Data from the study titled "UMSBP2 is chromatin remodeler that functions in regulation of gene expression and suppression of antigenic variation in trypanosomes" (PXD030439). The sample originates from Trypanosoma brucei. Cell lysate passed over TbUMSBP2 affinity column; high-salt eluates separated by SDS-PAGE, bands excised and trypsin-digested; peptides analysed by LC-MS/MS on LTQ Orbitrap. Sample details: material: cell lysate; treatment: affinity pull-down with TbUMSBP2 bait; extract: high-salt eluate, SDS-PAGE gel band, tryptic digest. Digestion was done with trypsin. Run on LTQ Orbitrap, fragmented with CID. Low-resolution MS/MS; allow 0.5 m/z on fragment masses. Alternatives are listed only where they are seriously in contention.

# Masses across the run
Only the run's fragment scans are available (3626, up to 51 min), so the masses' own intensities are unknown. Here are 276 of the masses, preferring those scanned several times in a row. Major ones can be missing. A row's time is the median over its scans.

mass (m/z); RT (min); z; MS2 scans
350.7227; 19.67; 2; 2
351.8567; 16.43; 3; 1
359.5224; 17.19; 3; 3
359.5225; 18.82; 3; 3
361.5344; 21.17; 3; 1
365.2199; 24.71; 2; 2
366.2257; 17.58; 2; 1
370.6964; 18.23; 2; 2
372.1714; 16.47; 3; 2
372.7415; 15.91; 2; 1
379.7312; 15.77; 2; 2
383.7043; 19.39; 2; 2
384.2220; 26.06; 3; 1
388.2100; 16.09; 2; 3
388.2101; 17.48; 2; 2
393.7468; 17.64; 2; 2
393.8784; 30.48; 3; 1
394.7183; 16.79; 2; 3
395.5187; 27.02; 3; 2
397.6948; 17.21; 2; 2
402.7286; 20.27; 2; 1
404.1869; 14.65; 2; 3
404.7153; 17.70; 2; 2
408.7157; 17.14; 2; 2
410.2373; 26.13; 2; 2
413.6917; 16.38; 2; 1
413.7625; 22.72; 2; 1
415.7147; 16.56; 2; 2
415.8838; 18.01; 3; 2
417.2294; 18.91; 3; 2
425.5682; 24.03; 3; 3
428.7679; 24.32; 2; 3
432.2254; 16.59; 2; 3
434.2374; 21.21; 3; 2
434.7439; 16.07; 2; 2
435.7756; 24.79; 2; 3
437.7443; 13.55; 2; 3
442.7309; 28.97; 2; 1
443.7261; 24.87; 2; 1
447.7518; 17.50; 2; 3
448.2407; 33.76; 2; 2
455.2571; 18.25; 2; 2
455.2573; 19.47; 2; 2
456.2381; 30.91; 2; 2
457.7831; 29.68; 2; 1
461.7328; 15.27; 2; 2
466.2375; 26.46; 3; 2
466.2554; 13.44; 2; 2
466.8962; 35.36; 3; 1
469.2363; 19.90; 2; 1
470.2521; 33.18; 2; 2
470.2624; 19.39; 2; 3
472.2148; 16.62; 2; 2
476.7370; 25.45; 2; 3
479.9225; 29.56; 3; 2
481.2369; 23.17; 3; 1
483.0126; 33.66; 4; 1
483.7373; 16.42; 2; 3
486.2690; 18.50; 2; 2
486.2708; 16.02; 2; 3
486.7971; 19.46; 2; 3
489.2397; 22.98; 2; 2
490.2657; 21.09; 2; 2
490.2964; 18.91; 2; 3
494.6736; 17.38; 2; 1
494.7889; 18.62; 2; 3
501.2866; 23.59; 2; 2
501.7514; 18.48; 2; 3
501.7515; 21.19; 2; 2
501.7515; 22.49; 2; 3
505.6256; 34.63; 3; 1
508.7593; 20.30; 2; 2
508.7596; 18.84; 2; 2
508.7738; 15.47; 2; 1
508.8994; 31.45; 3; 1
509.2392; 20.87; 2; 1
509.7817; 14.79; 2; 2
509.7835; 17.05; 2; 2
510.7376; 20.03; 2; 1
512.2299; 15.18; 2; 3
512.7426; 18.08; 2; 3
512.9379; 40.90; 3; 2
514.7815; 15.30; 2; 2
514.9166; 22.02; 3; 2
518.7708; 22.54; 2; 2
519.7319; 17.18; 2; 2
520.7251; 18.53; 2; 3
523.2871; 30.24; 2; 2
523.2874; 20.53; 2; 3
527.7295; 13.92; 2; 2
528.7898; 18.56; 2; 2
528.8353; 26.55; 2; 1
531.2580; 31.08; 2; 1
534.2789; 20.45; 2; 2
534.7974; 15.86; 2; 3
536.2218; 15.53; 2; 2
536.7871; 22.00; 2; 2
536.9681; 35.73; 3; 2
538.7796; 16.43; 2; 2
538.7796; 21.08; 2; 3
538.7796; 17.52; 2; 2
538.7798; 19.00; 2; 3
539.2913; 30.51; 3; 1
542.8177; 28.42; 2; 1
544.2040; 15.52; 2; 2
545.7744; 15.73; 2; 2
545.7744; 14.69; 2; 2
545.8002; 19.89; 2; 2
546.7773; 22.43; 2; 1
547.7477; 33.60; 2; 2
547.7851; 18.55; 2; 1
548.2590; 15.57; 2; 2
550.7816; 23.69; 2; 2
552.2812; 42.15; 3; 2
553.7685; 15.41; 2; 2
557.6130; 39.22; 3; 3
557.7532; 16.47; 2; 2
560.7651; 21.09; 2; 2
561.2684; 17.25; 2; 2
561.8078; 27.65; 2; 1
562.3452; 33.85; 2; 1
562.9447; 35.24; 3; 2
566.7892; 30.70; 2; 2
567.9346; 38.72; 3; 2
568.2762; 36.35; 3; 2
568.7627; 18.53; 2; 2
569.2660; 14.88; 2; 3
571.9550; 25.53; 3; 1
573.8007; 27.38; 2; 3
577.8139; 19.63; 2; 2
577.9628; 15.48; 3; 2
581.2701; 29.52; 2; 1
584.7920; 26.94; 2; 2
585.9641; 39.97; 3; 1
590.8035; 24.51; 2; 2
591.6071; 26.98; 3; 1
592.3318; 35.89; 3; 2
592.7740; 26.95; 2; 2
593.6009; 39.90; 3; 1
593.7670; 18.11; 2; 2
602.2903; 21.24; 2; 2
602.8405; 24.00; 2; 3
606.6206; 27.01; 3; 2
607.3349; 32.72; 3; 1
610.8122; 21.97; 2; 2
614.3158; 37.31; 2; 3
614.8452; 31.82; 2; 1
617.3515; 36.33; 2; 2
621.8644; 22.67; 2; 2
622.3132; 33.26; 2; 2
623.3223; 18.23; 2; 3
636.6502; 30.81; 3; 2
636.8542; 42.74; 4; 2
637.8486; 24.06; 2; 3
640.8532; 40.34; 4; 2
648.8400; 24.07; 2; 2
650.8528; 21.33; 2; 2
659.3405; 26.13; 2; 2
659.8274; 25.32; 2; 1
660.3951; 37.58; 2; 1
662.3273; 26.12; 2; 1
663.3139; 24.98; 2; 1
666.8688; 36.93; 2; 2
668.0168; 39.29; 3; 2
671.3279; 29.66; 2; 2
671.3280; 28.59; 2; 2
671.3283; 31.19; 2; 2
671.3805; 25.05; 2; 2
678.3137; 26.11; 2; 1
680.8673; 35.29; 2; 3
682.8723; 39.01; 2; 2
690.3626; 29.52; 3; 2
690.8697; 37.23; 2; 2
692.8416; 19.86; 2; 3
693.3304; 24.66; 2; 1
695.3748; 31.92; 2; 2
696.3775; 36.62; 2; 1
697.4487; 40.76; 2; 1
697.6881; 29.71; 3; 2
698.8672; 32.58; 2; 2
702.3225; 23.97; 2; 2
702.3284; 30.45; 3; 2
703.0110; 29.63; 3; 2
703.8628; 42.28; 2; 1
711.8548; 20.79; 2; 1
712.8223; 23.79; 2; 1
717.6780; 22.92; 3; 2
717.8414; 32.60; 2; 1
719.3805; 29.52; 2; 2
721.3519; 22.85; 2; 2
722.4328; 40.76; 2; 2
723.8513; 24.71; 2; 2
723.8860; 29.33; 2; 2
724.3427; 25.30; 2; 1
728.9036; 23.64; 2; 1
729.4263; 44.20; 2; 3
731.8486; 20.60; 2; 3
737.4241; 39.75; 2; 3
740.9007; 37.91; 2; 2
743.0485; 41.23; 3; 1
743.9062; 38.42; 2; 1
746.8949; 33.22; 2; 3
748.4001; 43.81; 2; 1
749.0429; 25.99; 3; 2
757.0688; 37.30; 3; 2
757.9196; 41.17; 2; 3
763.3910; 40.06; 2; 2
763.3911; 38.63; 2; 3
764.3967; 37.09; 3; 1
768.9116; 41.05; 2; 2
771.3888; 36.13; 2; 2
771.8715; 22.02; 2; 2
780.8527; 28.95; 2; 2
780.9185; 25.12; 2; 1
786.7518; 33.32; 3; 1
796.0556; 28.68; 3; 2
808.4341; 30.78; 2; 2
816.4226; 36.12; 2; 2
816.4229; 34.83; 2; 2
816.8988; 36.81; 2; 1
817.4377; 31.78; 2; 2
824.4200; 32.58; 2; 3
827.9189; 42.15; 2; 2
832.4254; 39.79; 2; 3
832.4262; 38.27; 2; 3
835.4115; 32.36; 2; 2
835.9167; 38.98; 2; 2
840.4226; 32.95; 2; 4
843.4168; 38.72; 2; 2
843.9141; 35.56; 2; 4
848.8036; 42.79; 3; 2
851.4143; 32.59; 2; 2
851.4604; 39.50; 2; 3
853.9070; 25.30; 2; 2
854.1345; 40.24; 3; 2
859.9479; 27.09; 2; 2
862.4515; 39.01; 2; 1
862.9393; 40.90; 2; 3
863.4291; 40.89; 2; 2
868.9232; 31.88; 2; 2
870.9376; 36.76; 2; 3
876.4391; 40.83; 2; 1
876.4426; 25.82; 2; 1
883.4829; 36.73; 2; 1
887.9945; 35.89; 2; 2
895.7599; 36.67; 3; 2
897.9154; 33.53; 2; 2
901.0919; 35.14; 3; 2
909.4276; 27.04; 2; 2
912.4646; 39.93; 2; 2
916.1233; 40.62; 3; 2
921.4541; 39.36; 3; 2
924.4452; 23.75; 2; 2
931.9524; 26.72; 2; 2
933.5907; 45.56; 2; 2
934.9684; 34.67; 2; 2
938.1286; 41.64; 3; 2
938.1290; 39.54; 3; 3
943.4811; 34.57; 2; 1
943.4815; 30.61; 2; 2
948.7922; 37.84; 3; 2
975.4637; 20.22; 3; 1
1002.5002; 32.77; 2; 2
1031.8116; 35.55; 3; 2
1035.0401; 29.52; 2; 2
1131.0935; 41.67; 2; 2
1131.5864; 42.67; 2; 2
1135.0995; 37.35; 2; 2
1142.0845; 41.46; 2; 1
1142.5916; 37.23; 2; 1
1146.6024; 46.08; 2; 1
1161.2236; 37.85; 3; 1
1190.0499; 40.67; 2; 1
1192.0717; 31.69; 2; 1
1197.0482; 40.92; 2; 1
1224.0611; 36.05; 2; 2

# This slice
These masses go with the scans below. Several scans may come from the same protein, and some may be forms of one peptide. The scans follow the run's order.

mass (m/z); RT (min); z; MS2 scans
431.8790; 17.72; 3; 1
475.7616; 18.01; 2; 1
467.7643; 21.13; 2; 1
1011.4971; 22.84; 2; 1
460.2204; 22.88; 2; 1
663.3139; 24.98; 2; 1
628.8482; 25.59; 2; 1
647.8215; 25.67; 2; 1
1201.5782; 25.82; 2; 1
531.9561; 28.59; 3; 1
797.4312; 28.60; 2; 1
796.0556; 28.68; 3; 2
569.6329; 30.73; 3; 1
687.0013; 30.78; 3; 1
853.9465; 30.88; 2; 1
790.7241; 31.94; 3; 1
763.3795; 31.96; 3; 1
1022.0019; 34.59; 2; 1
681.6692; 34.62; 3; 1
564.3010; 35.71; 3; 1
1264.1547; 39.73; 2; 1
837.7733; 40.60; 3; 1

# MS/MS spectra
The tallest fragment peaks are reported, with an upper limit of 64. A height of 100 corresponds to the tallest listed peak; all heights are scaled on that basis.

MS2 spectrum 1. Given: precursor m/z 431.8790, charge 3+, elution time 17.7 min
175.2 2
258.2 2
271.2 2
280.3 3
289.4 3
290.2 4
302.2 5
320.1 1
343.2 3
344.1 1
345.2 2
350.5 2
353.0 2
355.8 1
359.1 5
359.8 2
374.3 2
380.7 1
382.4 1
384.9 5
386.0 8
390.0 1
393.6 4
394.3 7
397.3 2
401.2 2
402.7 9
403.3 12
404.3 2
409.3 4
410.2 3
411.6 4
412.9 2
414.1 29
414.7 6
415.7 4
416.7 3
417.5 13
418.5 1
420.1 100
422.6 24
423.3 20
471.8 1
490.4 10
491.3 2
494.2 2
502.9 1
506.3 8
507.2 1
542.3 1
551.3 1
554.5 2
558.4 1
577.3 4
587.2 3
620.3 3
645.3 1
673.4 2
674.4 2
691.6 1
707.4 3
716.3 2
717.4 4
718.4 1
Labelled peaks:
ion	m/z
y1 +R	175.2
y2 +D	290.2
y3 +L	403.3
y4 +S	490.4
y5 +S	577.3
y5++	289.4
b3 +ARD	343.2
b4 +Y	506.3
b5++ +P	302.2
b6 +N	717.4
b7++ +S	402.7
y6-NH3	674.4
y3 isotope	404.3
y4 isotope	491.3
b4 isotope	507.2
b6 isotope	718.4
Best candidate: ARDYPNSSLDR
Chance of being right: 99%
Protein: Inosine-5'-monophosphate dehydrogenase (P50098)

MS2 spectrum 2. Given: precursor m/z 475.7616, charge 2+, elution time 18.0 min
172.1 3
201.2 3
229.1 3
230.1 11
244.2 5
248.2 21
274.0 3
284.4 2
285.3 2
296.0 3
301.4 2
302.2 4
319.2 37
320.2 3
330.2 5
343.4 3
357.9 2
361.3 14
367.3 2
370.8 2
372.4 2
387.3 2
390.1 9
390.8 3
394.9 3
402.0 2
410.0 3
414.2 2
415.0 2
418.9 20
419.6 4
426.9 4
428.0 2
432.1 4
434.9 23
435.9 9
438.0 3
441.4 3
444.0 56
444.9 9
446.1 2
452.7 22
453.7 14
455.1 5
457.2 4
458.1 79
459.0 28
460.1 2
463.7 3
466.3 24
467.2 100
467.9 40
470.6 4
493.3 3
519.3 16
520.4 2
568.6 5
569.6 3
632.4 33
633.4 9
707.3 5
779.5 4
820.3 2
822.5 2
Labelled peaks:
ion	m/z
y2 +PK	244.2
y3 +K	372.4
y4 +M(+15.99)	519.3
y5 +I	632.4
y6 +F	779.5
y7++ +G	418.9
b2 +NG	172.1
b3 +F	319.2
b6 +IM(+15.99)K	707.3
b3-NH3	302.2
b4-H2O	414.2
prec-H2O++	467.2
y4 isotope	520.4
y5 isotope	633.4
Best candidate: NGFIM(+15.99)KPK
Chance of being right: 99%
Protein: Inosine-5'-monophosphate dehydrogenase (P50098)

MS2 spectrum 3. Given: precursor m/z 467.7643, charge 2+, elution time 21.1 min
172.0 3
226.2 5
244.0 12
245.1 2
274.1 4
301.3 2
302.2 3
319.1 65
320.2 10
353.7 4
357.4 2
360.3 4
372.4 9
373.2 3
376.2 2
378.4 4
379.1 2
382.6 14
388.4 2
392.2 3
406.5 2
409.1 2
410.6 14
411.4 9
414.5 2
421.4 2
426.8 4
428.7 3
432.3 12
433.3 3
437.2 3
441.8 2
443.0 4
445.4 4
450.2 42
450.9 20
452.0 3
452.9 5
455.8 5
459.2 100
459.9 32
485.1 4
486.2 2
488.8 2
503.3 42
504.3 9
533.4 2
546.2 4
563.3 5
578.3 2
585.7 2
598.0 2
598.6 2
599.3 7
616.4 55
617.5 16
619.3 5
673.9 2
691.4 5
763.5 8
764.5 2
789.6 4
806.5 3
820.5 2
Relative to scan 2, this peptide measures about 15.99 Da lighter. Shared peaks include scan 2's b2, b3, y2 and y3. Moved by the same mass, divided by the ion's charge: that scan's b6 to 691.4, y4 to 503.3, y5 to 616.4, y6 to 763.5, y7++ to 410.6.
Labelled peaks:
ion	m/z
y2 +PK	244.0
y3 +K	372.4
y4 +M	503.3
y5 +I	616.4
y6 +F	763.5
y6++	382.6
y7++ +G	410.6
b2 +NG	172.0
b3 +F	319.1
b4 +I	432.3
b5 +M	563.3
b6 +K	691.4
y2-H2O	226.2
y5-NH3	599.3
b3-NH3	302.2
b5-NH3	546.2
prec-H2O++	459.2
b4 isotope	433.3
y4 isotope	504.3
y5 isotope	617.5
y6 isotope	764.5
Best candidate: NGFIMKPK
Chance of being right: 99%
Protein: Inosine-5'-monophosphate dehydrogenase (P50098)

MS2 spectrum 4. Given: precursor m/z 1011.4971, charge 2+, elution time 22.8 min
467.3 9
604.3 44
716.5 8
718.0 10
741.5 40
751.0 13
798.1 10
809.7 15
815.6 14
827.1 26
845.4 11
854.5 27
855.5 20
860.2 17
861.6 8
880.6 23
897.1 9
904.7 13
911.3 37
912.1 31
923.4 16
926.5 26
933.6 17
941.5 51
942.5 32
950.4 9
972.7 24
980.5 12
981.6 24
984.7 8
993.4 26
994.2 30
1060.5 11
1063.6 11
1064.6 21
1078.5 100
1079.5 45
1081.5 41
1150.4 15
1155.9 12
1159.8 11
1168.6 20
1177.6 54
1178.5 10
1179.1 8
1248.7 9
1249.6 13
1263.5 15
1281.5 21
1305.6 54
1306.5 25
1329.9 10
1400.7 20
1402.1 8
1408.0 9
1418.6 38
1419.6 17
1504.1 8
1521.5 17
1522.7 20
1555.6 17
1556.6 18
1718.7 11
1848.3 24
Labelled peaks:
ion	m/z
y3 +YER	467.3
y4 +H	604.3
y5 +H	741.5
y6 +L	854.5
y7 +S	941.5
y8 +H	1078.5
y9 +V	1177.6
y10 +A	1248.7
y11 +G	1305.6
y12++ +E	718.0
y16++	911.3
b9	845.4
b11 +VH	1081.5
b12 +S	1168.6
b14 +LH	1418.6
b16 +HY	1718.7
y7-H2O	923.4
y8-H2O	1060.5
b10-H2O	926.5
b11-H2O	1063.6
b11-NH3	1064.6
b14-H2O	1400.7
y7 isotope	942.5
y8 isotope	1079.5
y9 isotope	1178.5
y11 isotope	1306.5
b14 isotope	1419.6
Best candidate: SLTAQSEGAVHSLHHYER
Chance of being right: 99%
Protein: a variant or close relative of Inosine-5'-monophosphate dehydrogenase (P50098)

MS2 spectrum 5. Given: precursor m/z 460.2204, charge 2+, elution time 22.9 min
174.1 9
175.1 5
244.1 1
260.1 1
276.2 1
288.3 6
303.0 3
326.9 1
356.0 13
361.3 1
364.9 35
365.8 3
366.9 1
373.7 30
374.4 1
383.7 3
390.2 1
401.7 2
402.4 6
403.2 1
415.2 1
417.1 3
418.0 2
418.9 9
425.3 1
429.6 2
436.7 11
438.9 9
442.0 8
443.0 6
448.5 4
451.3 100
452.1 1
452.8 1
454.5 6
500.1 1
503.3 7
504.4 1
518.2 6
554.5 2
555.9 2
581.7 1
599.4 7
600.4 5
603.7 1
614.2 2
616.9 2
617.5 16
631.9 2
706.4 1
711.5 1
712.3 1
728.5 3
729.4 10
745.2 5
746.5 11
Labelled peaks:
ion	m/z
y1 +R	175.1
y2 +L	288.3
y3 +N	402.4
y4 +T	503.3
y5 +N	617.5
y6 +E	746.5
y6++	373.7
b1 +(+42.01)-M	174.1
b2 +E	303.0
b3 +N	417.1
b4 +T	518.2
b6 +NL	745.2
y5-H2O	599.4
y6-H2O	728.5
y6-NH3	729.4
y6-H2O++	364.9
prec-H2O++	451.3
y3 isotope	403.2
y4 isotope	504.4
Best candidate: (+42.01)-MENTNLR
Chance of being right: 99%
Protein: Inosine-5'-monophosphate dehydrogenase (P50098)

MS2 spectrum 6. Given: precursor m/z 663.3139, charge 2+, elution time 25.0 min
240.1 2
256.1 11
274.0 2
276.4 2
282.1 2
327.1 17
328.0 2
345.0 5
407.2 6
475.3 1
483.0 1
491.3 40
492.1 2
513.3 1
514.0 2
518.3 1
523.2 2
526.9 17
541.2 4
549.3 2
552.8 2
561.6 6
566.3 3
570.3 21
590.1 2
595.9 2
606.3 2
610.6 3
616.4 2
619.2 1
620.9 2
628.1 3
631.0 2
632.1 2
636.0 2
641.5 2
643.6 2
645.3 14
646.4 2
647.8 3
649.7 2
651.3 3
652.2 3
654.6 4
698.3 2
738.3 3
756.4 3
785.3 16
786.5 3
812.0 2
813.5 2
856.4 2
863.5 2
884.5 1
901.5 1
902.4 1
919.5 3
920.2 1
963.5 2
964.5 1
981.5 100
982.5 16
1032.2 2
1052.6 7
Labelled peaks:
ion	m/z
y3 +MTR	407.2
y4 +Y	570.3
y5 +Q	698.3
y6 +S	785.3
y8 +PV	981.5
y8++	491.3
y9 +A	1052.6
y9++	526.9
b3 +DAS	274.0
b6 +APV	541.2
b8 +SQ	756.4
b9 +Y	919.5
y8-H2O	963.5
b3-H2O	256.1
b4-H2O	327.1
b6-H2O	523.2
b8-H2O	738.3
y6 isotope	786.5
y8 isotope	982.5
Best candidate: DASAPVSQYMTR
Chance of being right: 99%
Protein: Inosine-5'-monophosphate dehydrogenase (P50098)

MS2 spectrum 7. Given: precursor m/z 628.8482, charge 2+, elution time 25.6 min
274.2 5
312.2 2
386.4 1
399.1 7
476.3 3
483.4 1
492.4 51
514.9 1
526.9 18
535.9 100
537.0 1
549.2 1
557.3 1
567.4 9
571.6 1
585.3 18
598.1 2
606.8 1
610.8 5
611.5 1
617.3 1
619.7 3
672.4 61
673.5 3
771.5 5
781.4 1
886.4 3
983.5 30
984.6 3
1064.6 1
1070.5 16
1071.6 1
Labelled peaks:
ion	m/z
y4	476.3
y6 +PV	672.4
y7 +V	771.5
y8 +D	886.4
y9 +P	983.5
y9++	492.4
y10 +S	1070.5
y10++	535.9
b3 +SVS	274.2
b6 +PDV	585.3
b8 +PV	781.4
y10-H2O++	526.9
b6-H2O	567.4
b11-H2O	1064.6
prec-H2O++	619.7
y6 isotope	673.5
y9 isotope	984.6
y10 isotope	1071.6
Best candidate: SVSPDVPVSTIR
Chance of being right: 99%
Protein: Inosine-5'-monophosphate dehydrogenase (P50098)

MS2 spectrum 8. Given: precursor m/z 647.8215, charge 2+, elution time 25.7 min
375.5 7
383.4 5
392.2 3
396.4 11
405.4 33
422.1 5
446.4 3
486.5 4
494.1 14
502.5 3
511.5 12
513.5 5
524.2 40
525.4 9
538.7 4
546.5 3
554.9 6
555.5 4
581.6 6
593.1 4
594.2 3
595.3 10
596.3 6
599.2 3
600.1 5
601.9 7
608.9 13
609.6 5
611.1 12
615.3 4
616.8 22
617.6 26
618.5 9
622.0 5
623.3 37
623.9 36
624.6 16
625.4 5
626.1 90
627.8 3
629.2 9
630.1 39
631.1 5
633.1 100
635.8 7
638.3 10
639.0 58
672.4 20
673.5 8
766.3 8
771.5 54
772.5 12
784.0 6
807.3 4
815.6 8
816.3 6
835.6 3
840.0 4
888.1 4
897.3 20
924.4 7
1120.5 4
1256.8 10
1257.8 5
Against scan 7, this peptide measures about 37.95 Da heavier. The peaks in common include that scan's y6 and y7. Shifted by that mass, divided by the ion's charge: that scan's b6 to 623.3, y8 to 924.4, y9++ to 511.5, y10++ to 554.9.
Labelled peaks:
ion	m/z
y6	672.4
y7 +V	771.5
y8 +D(+37.95)	924.4
y9++ +P	511.5
y10++ +S	554.9
b5	524.2
b6 +V	623.3
b11	1120.5
a6 or y11-H2O++	595.3
prec-H2O++	639.0
y6 isotope	673.5
y7 isotope	772.5
Best candidate: SVSPDVPVSTIR plus a calcium ion in place of two protons (+37.947 Da), site not determined
Chance of being right: 90%
Protein: Inosine-5'-monophosphate dehydrogenase (P50098)

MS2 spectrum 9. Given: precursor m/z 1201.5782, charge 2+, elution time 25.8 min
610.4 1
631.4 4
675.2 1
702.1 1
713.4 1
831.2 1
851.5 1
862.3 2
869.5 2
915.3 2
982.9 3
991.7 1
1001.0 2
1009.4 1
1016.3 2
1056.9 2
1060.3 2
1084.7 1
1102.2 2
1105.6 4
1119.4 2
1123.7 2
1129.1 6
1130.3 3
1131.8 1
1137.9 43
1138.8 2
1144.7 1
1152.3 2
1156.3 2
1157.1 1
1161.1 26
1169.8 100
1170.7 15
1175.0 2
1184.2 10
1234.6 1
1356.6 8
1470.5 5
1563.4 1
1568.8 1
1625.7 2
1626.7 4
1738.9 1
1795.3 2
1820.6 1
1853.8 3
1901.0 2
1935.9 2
Labelled peaks:
ion	m/z
y5	631.4
y9	1105.6
y11 +HN	1356.6
y14 +GVI	1625.7
Best candidate: AM(+15.99)ALM(+15.99)GGIGVIHNNC(+57.02)TVEQQAR
Chance of being right: 90%
Protein: Inosine-5'-monophosphate dehydrogenase (P50098)

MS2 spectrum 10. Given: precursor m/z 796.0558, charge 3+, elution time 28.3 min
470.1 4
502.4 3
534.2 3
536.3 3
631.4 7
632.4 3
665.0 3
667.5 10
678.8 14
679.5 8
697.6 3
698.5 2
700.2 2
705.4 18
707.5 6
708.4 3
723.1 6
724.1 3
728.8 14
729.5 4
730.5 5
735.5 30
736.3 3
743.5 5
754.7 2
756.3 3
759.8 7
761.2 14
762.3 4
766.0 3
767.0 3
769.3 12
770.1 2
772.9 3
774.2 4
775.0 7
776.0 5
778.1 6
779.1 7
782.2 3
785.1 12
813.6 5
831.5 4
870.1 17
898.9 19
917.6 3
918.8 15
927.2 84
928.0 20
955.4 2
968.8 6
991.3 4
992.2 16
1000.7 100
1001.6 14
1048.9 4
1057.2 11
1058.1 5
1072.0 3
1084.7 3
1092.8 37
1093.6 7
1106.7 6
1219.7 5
Labelled peaks:
ion	m/z
y4	502.4
y5 +E	631.4
y7 +TV	831.5
y10 +NNC(+57.02)	1219.7
y11++ +H	678.8
y12++ +I	735.5
y13++ +V	785.1
y15++ +IG	870.1
y16++ +G	898.9
y17++ +G	927.2
y18++ +M(+15.99)	1000.7
y18+++	667.5
y19++ +L	1057.2
y19+++	705.4
y20++ +A	1092.8
y20+++	728.8
b5	534.2
b8 +GGI	761.2
b21++	1106.7
b15-H2O++	769.3
y5 isotope	632.4
b8 isotope	762.3
Best candidate: AMALM(+15.99)GGIGVIHNNC(+57.02)TVEQQAR
Chance of being right: 90%
Other candidates: AM(+15.99)ALMGGIGVIHNNC(+57.02)TVEQQAR (confidence 10%)
Protein: Inosine-5'-monophosphate dehydrogenase (P50098)

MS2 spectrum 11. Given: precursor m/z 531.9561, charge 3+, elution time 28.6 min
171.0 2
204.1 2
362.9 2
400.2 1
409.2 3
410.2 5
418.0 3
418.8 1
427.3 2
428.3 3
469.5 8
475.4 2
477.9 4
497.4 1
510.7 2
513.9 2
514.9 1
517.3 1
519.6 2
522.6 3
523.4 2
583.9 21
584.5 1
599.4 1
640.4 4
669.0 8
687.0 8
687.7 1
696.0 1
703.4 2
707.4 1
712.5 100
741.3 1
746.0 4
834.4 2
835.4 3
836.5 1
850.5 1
Labelled peaks:
ion	m/z
y9++	477.9
y11++ +LV	583.9
y13++ +GI	669.0
y14++ +S	712.5
b5	428.3
y8-H2O	835.4
y14-H2O++	703.4
b5-H2O	410.2
b14-H2O++	687.0
y9-NH3++ or y14-H2O+++	469.5
y8-H2O isotope	836.5
Best candidate: GISGILVTEGGKYDGK
Chance of being right: 90%
Protein: Inosine-5'-monophosphate dehydrogenase (P50098)

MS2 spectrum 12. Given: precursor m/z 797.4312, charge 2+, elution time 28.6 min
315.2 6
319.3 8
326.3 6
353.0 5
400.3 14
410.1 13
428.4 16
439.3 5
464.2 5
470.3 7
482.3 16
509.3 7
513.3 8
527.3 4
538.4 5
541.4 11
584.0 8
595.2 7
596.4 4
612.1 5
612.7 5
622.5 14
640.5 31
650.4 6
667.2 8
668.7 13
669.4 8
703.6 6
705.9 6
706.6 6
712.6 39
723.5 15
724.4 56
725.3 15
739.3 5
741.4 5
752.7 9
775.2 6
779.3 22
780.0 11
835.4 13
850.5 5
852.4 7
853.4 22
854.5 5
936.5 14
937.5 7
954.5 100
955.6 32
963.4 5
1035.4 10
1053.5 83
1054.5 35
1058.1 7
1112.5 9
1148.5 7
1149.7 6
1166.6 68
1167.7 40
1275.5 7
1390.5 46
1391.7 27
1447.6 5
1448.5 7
Same neutral mass as scan 11, at another charge and at about the same time. Shared peaks include scan 11's b5, y11++ and y14++.
Labelled peaks:
ion	m/z
y3 +DGK	319.3
y4 +Y	482.3
y6 +GK	667.2
y7 +G	724.4
y8 +E	853.4
y9 +T	954.5
y10 +V	1053.5
y10++	527.3
y11 +L	1166.6
y11++	584.0
y14++ +SGI	712.6
b4	315.2
b5 +I	428.4
b6 +L	541.4
b8 +VT	741.4
b12	1112.5
y4-H2O	464.2
y6-NH3	650.4
y8-H2O	835.4
y9-H2O	936.5
y10-H2O	1035.4
y11-H2O	1148.5
b5-H2O	410.1
b7-H2O	622.5
b8-H2O	723.5
b9-H2O	852.4
a5	400.3
a6	513.3
b7 or y12++	640.5
y7 isotope	725.3
y8 isotope	854.5
y9 isotope	955.6
y10 isotope	1054.5
y11-H2O isotope	1149.7
y11 isotope	1167.7
Best candidate: GISGILVTEGGKYDGK
Chance of being right: 99%
Protein: Inosine-5'-monophosphate dehydrogenase (P50098)

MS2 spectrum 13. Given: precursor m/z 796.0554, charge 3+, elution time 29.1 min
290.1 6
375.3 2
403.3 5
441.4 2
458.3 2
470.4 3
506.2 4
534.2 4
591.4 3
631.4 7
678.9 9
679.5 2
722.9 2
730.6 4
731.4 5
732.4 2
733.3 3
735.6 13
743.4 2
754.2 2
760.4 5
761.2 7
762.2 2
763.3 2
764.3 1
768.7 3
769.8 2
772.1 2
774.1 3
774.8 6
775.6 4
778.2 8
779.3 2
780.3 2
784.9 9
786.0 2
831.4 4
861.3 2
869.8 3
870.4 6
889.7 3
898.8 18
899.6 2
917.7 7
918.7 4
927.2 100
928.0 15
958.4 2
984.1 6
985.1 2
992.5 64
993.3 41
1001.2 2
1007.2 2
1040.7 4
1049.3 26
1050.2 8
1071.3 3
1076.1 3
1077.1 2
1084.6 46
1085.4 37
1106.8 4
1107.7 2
Same precursor as scan 10. A modification may sit on another residue here, which would move the fragments between the two sites. Shared peaks include that scan's b21++, y5, y7, y11++, y12++, y13++, y16++ and y17++.
Labelled peaks:
ion	m/z
y5	631.4
y6 +V	730.6
y7 +T	831.4
y11++	678.9
y12++ +I	735.6
y13++ +V	784.9
y16++ +GIG	898.8
y17++ +G	927.2
y18++ +M	992.5
y19++ +L	1049.3
y20++ +A	1084.6
b3 +AM(+15.99)A	290.1
b4 +L	403.3
b5 +M	534.2
b6 +G	591.4
b10	917.7
b15++	778.2
b21++	1106.8
b8-H2O	743.4
b10 isotope	918.7
Best candidate: AM(+15.99)ALMGGIGVIHNNC(+57.02)TVEQQAR
Chance of being right: 99%
Protein: Inosine-5'-monophosphate dehydrogenase (P50098)

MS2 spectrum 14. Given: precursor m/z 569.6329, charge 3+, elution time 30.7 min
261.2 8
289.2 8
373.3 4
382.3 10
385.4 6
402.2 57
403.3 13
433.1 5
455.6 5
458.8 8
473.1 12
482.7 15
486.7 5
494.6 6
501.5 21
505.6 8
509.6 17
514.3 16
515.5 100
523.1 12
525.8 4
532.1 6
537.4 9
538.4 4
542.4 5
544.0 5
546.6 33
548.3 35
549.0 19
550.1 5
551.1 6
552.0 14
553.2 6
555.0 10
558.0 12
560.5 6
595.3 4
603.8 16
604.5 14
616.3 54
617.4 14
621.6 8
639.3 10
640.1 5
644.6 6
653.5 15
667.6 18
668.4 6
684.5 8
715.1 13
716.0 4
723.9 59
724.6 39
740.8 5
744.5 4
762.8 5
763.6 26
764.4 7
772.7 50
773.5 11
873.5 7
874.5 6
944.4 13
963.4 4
Labelled peaks:
ion	m/z
y2 +NR	289.2
y3 +L	402.2
y4 +V	501.5
y5 +D	616.3
y6++ +M(+15.99)	382.3
y8 +EA	963.4
y8++	482.7
y11++ +KLE	667.6
y12++ +I	723.9
y13++ +P	772.7
y13+++	515.5
b2 +YP	261.2
b6	744.5
b7 +E	873.5
b8 +A	944.4
b11++ +M(+15.99)DV	653.5
y12-H2O++	715.1
b9-H2O++	537.4
y9++ or b9++	546.6
b10++ or y10++	603.8
y6 or y13-H2O++	763.6
y3 isotope	403.3
y5 isotope	617.4
Best candidate: YPIKLEEAM(+15.99)DVLNR
Chance of being right: 99%
Protein: Inosine-5'-monophosphate dehydrogenase (P50098)

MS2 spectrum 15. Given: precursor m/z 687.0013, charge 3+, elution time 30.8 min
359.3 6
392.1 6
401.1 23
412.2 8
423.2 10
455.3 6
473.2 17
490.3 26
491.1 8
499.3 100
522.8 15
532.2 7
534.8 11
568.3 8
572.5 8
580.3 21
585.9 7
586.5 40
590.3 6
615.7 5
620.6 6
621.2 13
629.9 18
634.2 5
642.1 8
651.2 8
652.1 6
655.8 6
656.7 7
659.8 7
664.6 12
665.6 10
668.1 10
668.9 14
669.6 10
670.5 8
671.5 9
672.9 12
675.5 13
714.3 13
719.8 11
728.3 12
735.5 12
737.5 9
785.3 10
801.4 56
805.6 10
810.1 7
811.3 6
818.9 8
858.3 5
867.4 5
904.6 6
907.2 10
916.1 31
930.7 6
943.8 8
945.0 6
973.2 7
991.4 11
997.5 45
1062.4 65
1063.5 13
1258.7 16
Labelled peaks:
ion	m/z
y3 +M(+15.99)TR	423.2
y5 +QY	714.3
y6 +S	801.4
y8 +PV	997.5
y8++	499.3
y9++ +A	534.8
y12++ +DAS	671.5
y13++ +K	735.5
y14++ +V	785.3
y15++ +F	858.3
y16++ +D	916.1
b5	590.3
b9	991.4
b10 +A	1062.4
b11++ +P	580.3
b12 +V	1258.7
b12++	629.9
b14++ +SQ	737.5
b15++ +Y	818.9
y4-H2O	568.3
b4-H2O	473.2
b10-H2O++	522.8
b13-H2O++	664.6
b14-H2O++	728.3
b10 isotope	1063.5
Best candidate: DIDFVKDASAPVSQYM(+15.99)TR
Chance of being right: 99%
Protein: Inosine-5'-monophosphate dehydrogenase (P50098)

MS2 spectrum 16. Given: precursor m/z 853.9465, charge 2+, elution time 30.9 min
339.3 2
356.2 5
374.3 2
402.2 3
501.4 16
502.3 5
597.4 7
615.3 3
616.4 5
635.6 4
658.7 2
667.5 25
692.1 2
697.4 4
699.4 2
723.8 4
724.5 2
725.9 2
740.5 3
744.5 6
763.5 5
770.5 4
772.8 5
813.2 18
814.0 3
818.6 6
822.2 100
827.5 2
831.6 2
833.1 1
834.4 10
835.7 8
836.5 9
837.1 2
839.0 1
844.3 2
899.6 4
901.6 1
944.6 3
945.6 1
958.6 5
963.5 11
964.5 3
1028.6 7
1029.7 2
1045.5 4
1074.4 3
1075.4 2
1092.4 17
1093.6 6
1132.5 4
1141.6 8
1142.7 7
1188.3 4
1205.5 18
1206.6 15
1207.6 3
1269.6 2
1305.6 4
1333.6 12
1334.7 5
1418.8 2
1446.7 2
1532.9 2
Same neutral mass as scan 14, in a different charge state and at about the same time. The peaks in common include that scan's b6, b8, y3, y4, y5, y8, y11++ and y12++.
Labelled peaks:
ion	m/z
y3 +LNR	402.2
y4 +V	501.4
y5 +D	616.4
y6 +M(+15.99)	763.5
y7 +A	834.4
y8 +E	963.5
y9 +E	1092.4
y10 +L	1205.5
y11 +K	1333.6
y11++	667.5
y12++ +I	723.8
b4	502.3
b5 +L	615.3
b6 +E	744.5
b8 +EA	944.6
b10 +M(+15.99)D	1206.6
b11 +V	1305.6
b12 +L	1418.8
b13 +N	1532.9
b3-H2O	356.2
b5-H2O	597.4
b8 isotope	945.6
y8 isotope	964.5
y9 isotope	1093.6
b10 isotope	1207.6
y11 isotope	1334.7
Best candidate: YPIKLEEAM(+15.99)DVLNR
Chance of being right: 99%
Protein: Inosine-5'-monophosphate dehydrogenase (P50098)

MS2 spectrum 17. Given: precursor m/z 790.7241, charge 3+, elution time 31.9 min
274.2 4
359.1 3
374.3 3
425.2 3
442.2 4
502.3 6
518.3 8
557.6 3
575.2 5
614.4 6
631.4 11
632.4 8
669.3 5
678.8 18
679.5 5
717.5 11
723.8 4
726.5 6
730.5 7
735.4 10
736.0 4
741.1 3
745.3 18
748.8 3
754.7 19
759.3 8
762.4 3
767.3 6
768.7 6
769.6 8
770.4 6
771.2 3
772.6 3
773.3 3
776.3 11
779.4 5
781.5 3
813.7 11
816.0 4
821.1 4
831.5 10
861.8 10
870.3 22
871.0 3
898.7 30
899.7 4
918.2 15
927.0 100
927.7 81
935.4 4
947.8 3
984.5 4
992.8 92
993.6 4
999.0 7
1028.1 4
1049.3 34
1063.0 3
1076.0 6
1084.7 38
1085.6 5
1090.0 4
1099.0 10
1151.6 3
Relative to scan 13, the neutral mass is about 15.99 Da lighter. The peaks in common include scan 13's y7, y11++, y12++, y16++, y17++, y18++, y19++ and y20++. Shifted by that mass, divided by the ion's charge: that scan's b3 to 274.2, b5 to 518.3, b6 to 575.2, b21++ to 1099.0.
Labelled peaks:
ion	m/z
y3 +QAR	374.3
y4 +Q	502.3
y5 +E	631.4
y6 +V	730.5
y7 +T	831.5
y11++	678.8
y12++ +I	735.4
y14++ +GV	813.7
y16++ +GI	898.7
y17++ +G	927.0
y18++ +M	992.8
y19++ +L	1049.3
y20++ +A	1084.7
b3 +AMA	274.2
b5 +LM	518.3
b6 +G	575.2
b12	1151.6
b16++	821.1
b19++ +VEQ	999.0
b20++ +Q	1063.0
b21++ +A	1099.0
y17-H2O++	918.2
a8	717.5
y15++ or b17++	870.3
Best candidate: AMALMGGIGVIHNNC(+57.02)TVEQQAR
Chance of being right: 99%
Protein: Inosine-5'-monophosphate dehydrogenase (P50098)

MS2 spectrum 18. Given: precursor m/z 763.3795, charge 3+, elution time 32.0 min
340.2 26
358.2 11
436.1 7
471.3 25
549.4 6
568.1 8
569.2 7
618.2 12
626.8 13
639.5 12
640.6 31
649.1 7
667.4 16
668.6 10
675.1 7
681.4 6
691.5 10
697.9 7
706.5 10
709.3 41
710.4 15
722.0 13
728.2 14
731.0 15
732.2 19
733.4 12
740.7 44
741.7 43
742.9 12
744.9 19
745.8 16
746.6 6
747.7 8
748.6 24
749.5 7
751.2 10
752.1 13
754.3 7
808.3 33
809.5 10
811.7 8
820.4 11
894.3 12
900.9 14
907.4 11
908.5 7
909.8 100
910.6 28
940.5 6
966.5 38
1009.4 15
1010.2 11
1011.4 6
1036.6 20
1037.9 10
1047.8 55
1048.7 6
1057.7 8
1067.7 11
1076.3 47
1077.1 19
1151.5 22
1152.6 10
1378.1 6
Labelled peaks:
ion	m/z
y5	709.3
y6 +V	808.3
y7 +V	907.4
y8 +E	1036.6
y9 +D	1151.5
y10++ +K	640.6
y11++ +D	697.9
y13++ +LN	811.7
y15++ +PV	909.8
y17++ +YL	1047.8
y18++ +G	1076.3
b3 +HGY	358.2
b4 +L	471.3
b6 +PV	667.4
b8 +LN	894.3
b9 +D	1009.4
b11++ +KD	626.8
b13++ +EV	740.7
b18++	1057.7
b3-H2O	340.2
b12++ or y5-H2O	691.5
y5 isotope	710.4
y6 isotope	809.5
y7 isotope	908.5
b9 isotope	1010.2
y9 isotope	1152.6
Best candidate: HGYLPVLNDKDEVVC(+71.04)LC(+57.02)SR
Chance of being right: 70%
Protein: Inosine-5'-monophosphate dehydrogenase (P50098), if the peptide is right

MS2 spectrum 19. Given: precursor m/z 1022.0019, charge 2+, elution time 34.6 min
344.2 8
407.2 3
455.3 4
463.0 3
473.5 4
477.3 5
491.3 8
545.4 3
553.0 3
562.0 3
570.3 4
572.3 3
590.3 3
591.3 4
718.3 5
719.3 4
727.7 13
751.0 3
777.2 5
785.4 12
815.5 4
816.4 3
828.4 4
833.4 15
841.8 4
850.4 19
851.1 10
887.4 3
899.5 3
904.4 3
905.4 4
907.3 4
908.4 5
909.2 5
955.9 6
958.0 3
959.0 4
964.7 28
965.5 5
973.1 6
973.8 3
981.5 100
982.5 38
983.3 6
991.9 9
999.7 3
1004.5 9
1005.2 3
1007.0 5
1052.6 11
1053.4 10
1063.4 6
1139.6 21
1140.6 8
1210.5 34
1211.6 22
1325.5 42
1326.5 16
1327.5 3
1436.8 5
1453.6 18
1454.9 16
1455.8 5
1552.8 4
Compared with scan 15, this peptide measures about 15.99 Da lighter. Recurring here: scan 15's b5. Moved by the same mass, divided by the ion's charge: that scan's y3 to 407.2, y6 to 785.4, y8 to 981.5, y13++ to 727.7, y15++ to 850.4.
Labelled peaks:
ion	m/z
y3 +MTR	407.2
y4 +Y	570.3
y6 +SQ	785.4
y8 +PV	981.5
y9 +A	1052.6
y10 +S	1139.6
y11 +A	1210.5
y12 +D	1325.5
y13 +K	1453.6
y13++	727.7
y14 +V	1552.8
y15++ +F	850.4
y17++ +ID	964.7
b3 +DID	344.2
b4 +F	491.3
b5 +V	590.3
b6 +K	718.3
b7 +D	833.4
b8 +A	904.4
y13-NH3	1436.8
b5-H2O	572.3
b7-H2O	815.5
b8-NH3	887.4
y8 isotope	982.5
y10 isotope	1140.6
y11 isotope	1211.6
y12 isotope	1326.5
Best candidate: DIDFVKDASAPVSQYMTR
Chance of being right: 99%
Protein: Inosine-5'-monophosphate dehydrogenase (P50098)

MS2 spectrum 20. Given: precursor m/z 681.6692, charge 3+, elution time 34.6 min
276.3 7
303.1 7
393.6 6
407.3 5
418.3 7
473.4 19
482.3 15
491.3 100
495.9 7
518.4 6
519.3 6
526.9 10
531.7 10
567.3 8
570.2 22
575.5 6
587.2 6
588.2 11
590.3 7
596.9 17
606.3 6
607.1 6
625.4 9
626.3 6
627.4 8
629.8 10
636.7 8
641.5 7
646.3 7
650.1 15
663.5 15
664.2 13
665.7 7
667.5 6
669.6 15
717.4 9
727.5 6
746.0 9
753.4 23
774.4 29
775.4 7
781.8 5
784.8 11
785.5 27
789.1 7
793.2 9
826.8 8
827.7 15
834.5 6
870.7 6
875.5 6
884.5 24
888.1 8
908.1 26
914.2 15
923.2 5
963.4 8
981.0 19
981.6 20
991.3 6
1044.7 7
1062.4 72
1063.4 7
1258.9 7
The same neutral mass as scan 19, in a different charge state and at about the same time. Recurring here: that scan's b4, b5, y3, y4, y6, y8 and y13++.
Labelled peaks:
ion	m/z
y2 +TR	276.3
y3 +M	407.3
y4 +Y	570.2
y6 +SQ	785.5
y8 +PV	981.6
y9++ +A	526.9
y12++ +DAS	663.5
y13++ +K	727.5
y16++ +DFV	908.1
b4	491.3
b5 +V	590.3
b10	1062.4
b10++	531.7
b12++ +PV	629.8
y11-H2O++	596.9
b16-H2O++	875.5
y7 or b16++	884.5
b10 isotope	1063.4
Best candidate: DIDFVKDASAPVSQYMTR
Chance of being right: 99%
Protein: Inosine-5'-monophosphate dehydrogenase (P50098)

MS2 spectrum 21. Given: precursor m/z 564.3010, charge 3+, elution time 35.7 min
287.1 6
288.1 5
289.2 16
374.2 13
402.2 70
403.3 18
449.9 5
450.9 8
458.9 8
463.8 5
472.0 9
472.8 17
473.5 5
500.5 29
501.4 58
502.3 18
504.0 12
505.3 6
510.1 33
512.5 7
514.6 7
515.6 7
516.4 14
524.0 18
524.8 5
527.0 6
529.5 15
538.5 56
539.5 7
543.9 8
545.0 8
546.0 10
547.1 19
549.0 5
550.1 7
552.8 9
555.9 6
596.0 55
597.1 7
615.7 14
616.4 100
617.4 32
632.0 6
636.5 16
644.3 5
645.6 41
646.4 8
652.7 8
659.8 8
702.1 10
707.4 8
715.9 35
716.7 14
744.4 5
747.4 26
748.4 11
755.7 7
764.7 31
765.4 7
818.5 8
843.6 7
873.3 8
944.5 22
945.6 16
Relative to scan 14, the neutral mass is about 16.00 Da lighter. Shared peaks include that scan's b6, b8, y2, y3, y4 and y5. Moved by the same mass, divided by the ion's charge: scan 14's b11++ to 645.6, y11++ to 659.8, y12++ to 715.9, y13++ to 764.7, y13+++ to 510.1.
Labelled peaks:
ion	m/z
y2 +NR	289.2
y3 +L	402.2
y4 +V	501.4
y5 +D	616.4
y6 +M	747.4
y7 +A	818.5
y11++	659.8
y12++ +I	715.9
y13++ +P	764.7
y13+++	510.1
b3 +YPI	374.2
b6 +KLE	744.4
b8 +EA	944.5
b8++	472.8
b9++ +M	538.5
b10++ +D	596.0
b11++ +V	645.6
b12++ +L	702.1
b9-H2O++	529.5
b11-H2O++	636.5
y3 isotope	403.3
y5 isotope	617.4
y6 isotope	748.4
b8 isotope	945.6
Best candidate: YPIKLEEAMDVLNR
Chance of being right: 99%
Protein: Inosine-5'-monophosphate dehydrogenase (P50098)

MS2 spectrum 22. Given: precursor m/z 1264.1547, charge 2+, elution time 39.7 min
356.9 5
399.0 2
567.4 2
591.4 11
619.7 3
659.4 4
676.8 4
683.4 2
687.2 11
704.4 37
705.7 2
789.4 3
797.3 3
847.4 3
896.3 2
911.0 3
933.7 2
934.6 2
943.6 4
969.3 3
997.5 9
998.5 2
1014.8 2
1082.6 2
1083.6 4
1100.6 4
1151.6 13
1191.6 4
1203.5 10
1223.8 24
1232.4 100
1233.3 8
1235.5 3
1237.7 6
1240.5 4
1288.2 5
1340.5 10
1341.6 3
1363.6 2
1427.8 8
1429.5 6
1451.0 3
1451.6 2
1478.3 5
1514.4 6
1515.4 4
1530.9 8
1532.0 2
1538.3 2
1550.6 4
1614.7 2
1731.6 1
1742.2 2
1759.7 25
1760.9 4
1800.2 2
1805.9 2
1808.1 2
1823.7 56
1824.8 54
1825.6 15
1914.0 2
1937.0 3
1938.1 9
Labelled peaks:
ion	m/z
y5	567.4
y7 +TE	797.3
y8 +V	896.3
y9 +T	997.5
y12 +PMD	1340.5
y13 +S	1427.8
y17	1823.7
y18 +L	1937.0
b5	591.4
b6 +L	704.4
b10	1100.6
b14	1530.9
y17-H2O	1805.9
b6-NH3	687.2
b10-H2O	1082.6
b10-NH3	1083.6
b15-NH3	1614.7
y9 isotope	998.5
y12 isotope	1341.6
b14 isotope	1532.0
y17 isotope	1824.8
Best candidate: NILLHLPLVSSPMDTVTESSM(+15.99)AR
Chance of being right: 90%
Protein: Inosine-5'-monophosphate dehydrogenase (P50098)

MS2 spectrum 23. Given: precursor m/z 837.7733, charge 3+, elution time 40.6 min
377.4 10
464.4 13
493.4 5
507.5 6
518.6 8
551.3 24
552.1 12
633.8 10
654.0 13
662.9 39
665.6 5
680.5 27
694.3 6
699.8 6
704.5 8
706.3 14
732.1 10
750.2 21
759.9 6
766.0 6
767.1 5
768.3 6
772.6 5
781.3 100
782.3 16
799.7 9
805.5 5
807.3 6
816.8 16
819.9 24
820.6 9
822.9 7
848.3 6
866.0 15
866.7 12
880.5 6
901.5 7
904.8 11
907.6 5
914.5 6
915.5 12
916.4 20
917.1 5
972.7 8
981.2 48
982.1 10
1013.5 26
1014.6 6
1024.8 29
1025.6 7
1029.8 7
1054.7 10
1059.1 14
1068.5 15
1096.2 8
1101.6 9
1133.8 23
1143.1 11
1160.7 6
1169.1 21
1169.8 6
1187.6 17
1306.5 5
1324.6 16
Against scan 22, this peptide measures about 16.00 Da lighter. Recurring here: that scan's b6. Moved by the same mass: scan 22's y5 to 551.3, y7 to 781.3, y8 to 880.5, y12 to 1324.6.
Labelled peaks:
ion	m/z
y3 +MAR	377.4
y4 +S	464.4
y5 +S	551.3
y6 +E	680.5
y7 +T	781.3
y8 +V	880.5
y12	1324.6
y12++	662.9
y13++ +S	706.3
y14++ +S	750.2
y17++ +PLV	904.8
y19++ +HL	1029.8
b6	704.5
b8 +PL	914.5
b9 +V	1013.5
b9++	507.5
b11 +SS	1187.6
b14++ +PMD	766.0
b15++ +T	816.8
b16++ +V	866.0
b17++ +T	916.4
b19++ +ES	1024.8
b20++ +S	1068.5
b22++ +MA	1169.1
y12-H2O	1306.5
b12-H2O++	633.8
b17-H2O++	907.6
b20-H2O++	1059.1
y15++ or y22+++	799.7
b18++ or y9	981.2
b21++ or y21-H2O++	1133.8
y5 isotope	552.1
y7 isotope	782.3
b9 isotope	1014.6
Best candidate: NILLHLPLVSSPMDTVTESSMAR
Chance of being right: 99%
Protein: Inosine-5'-monophosphate dehydrogenase (P50098)

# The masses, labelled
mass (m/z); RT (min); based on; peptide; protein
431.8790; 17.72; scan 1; ARDYPNSSLDR; Inosine-5'-monophosphate dehydrogenase (P50098)
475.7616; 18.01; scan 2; NGFIM(+15.99)KPK; Inosine-5'-monophosphate dehydrogenase (P50098)
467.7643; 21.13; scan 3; NGFIMKPK; Inosine-5'-monophosphate dehydrogenase (P50098)
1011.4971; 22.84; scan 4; SLTAQSEGAVHSLHHYER; a variant or close relative of Inosine-5'-monophosphate dehydrogenase (P50098)
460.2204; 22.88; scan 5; (+42.01)-MENTNLR; Inosine-5'-monophosphate dehydrogenase (P50098)
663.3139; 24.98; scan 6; DASAPVSQYMTR; Inosine-5'-monophosphate dehydrogenase (P50098)
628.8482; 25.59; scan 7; SVSPDVPVSTIR; Inosine-5'-monophosphate dehydrogenase (P50098)
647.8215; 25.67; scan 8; SVSPDVPVSTIR plus a calcium ion in place of two protons (+37.947 Da), site not determined; Inosine-5'-monophosphate dehydrogenase (P50098)
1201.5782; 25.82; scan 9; AM(+15.99)ALM(+15.99)GGIGVIHNNC(+57.02)TVEQQAR; Inosine-5'-monophosphate dehydrogenase (P50098)
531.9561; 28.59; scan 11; GISGILVTEGGKYDGK; Inosine-5'-monophosphate dehydrogenase (P50098)
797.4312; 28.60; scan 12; GISGILVTEGGKYDGK; Inosine-5'-monophosphate dehydrogenase (P50098)
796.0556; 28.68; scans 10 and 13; AM(+15.99)ALMGGIGVIHNNC(+57.02)TVEQQAR; Inosine-5'-monophosphate dehydrogenase (P50098)
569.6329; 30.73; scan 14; YPIKLEEAM(+15.99)DVLNR; Inosine-5'-monophosphate dehydrogenase (P50098)
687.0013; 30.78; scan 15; DIDFVKDASAPVSQYM(+15.99)TR; Inosine-5'-monophosphate dehydrogenase (P50098)
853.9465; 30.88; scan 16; YPIKLEEAM(+15.99)DVLNR; Inosine-5'-monophosphate dehydrogenase (P50098)
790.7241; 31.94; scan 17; AMALMGGIGVIHNNC(+57.02)TVEQQAR; Inosine-5'-monophosphate dehydrogenase (P50098)
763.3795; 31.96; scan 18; HGYLPVLNDKDEVVC(+71.04)LC(+57.02)SR (uncertain); Inosine-5'-monophosphate dehydrogenase (P50098), if the peptide is right
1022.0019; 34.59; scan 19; DIDFVKDASAPVSQYMTR; Inosine-5'-monophosphate dehydrogenase (P50098)
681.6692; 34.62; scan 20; DIDFVKDASAPVSQYMTR; Inosine-5'-monophosphate dehydrogenase (P50098)
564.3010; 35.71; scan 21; YPIKLEEAMDVLNR; Inosine-5'-monophosphate dehydrogenase (P50098)
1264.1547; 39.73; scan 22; NILLHLPLVSSPMDTVTESSM(+15.99)AR; Inosine-5'-monophosphate dehydrogenase (P50098)
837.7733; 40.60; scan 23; NILLHLPLVSSPMDTVTESSMAR; Inosine-5'-monophosphate dehydrogenase (P50098)

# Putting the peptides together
- Scans 1, 2, 3, 4, 5, 6, 7, 8, 9, 10, 11, 12, 13, 14, 15, 16, 17, 19, 20, 21, 22 and 23: 11 peptides of Inosine-5'-monophosphate dehydrogenase (P50098) or of its close relatives. Scan 18 may belong here too.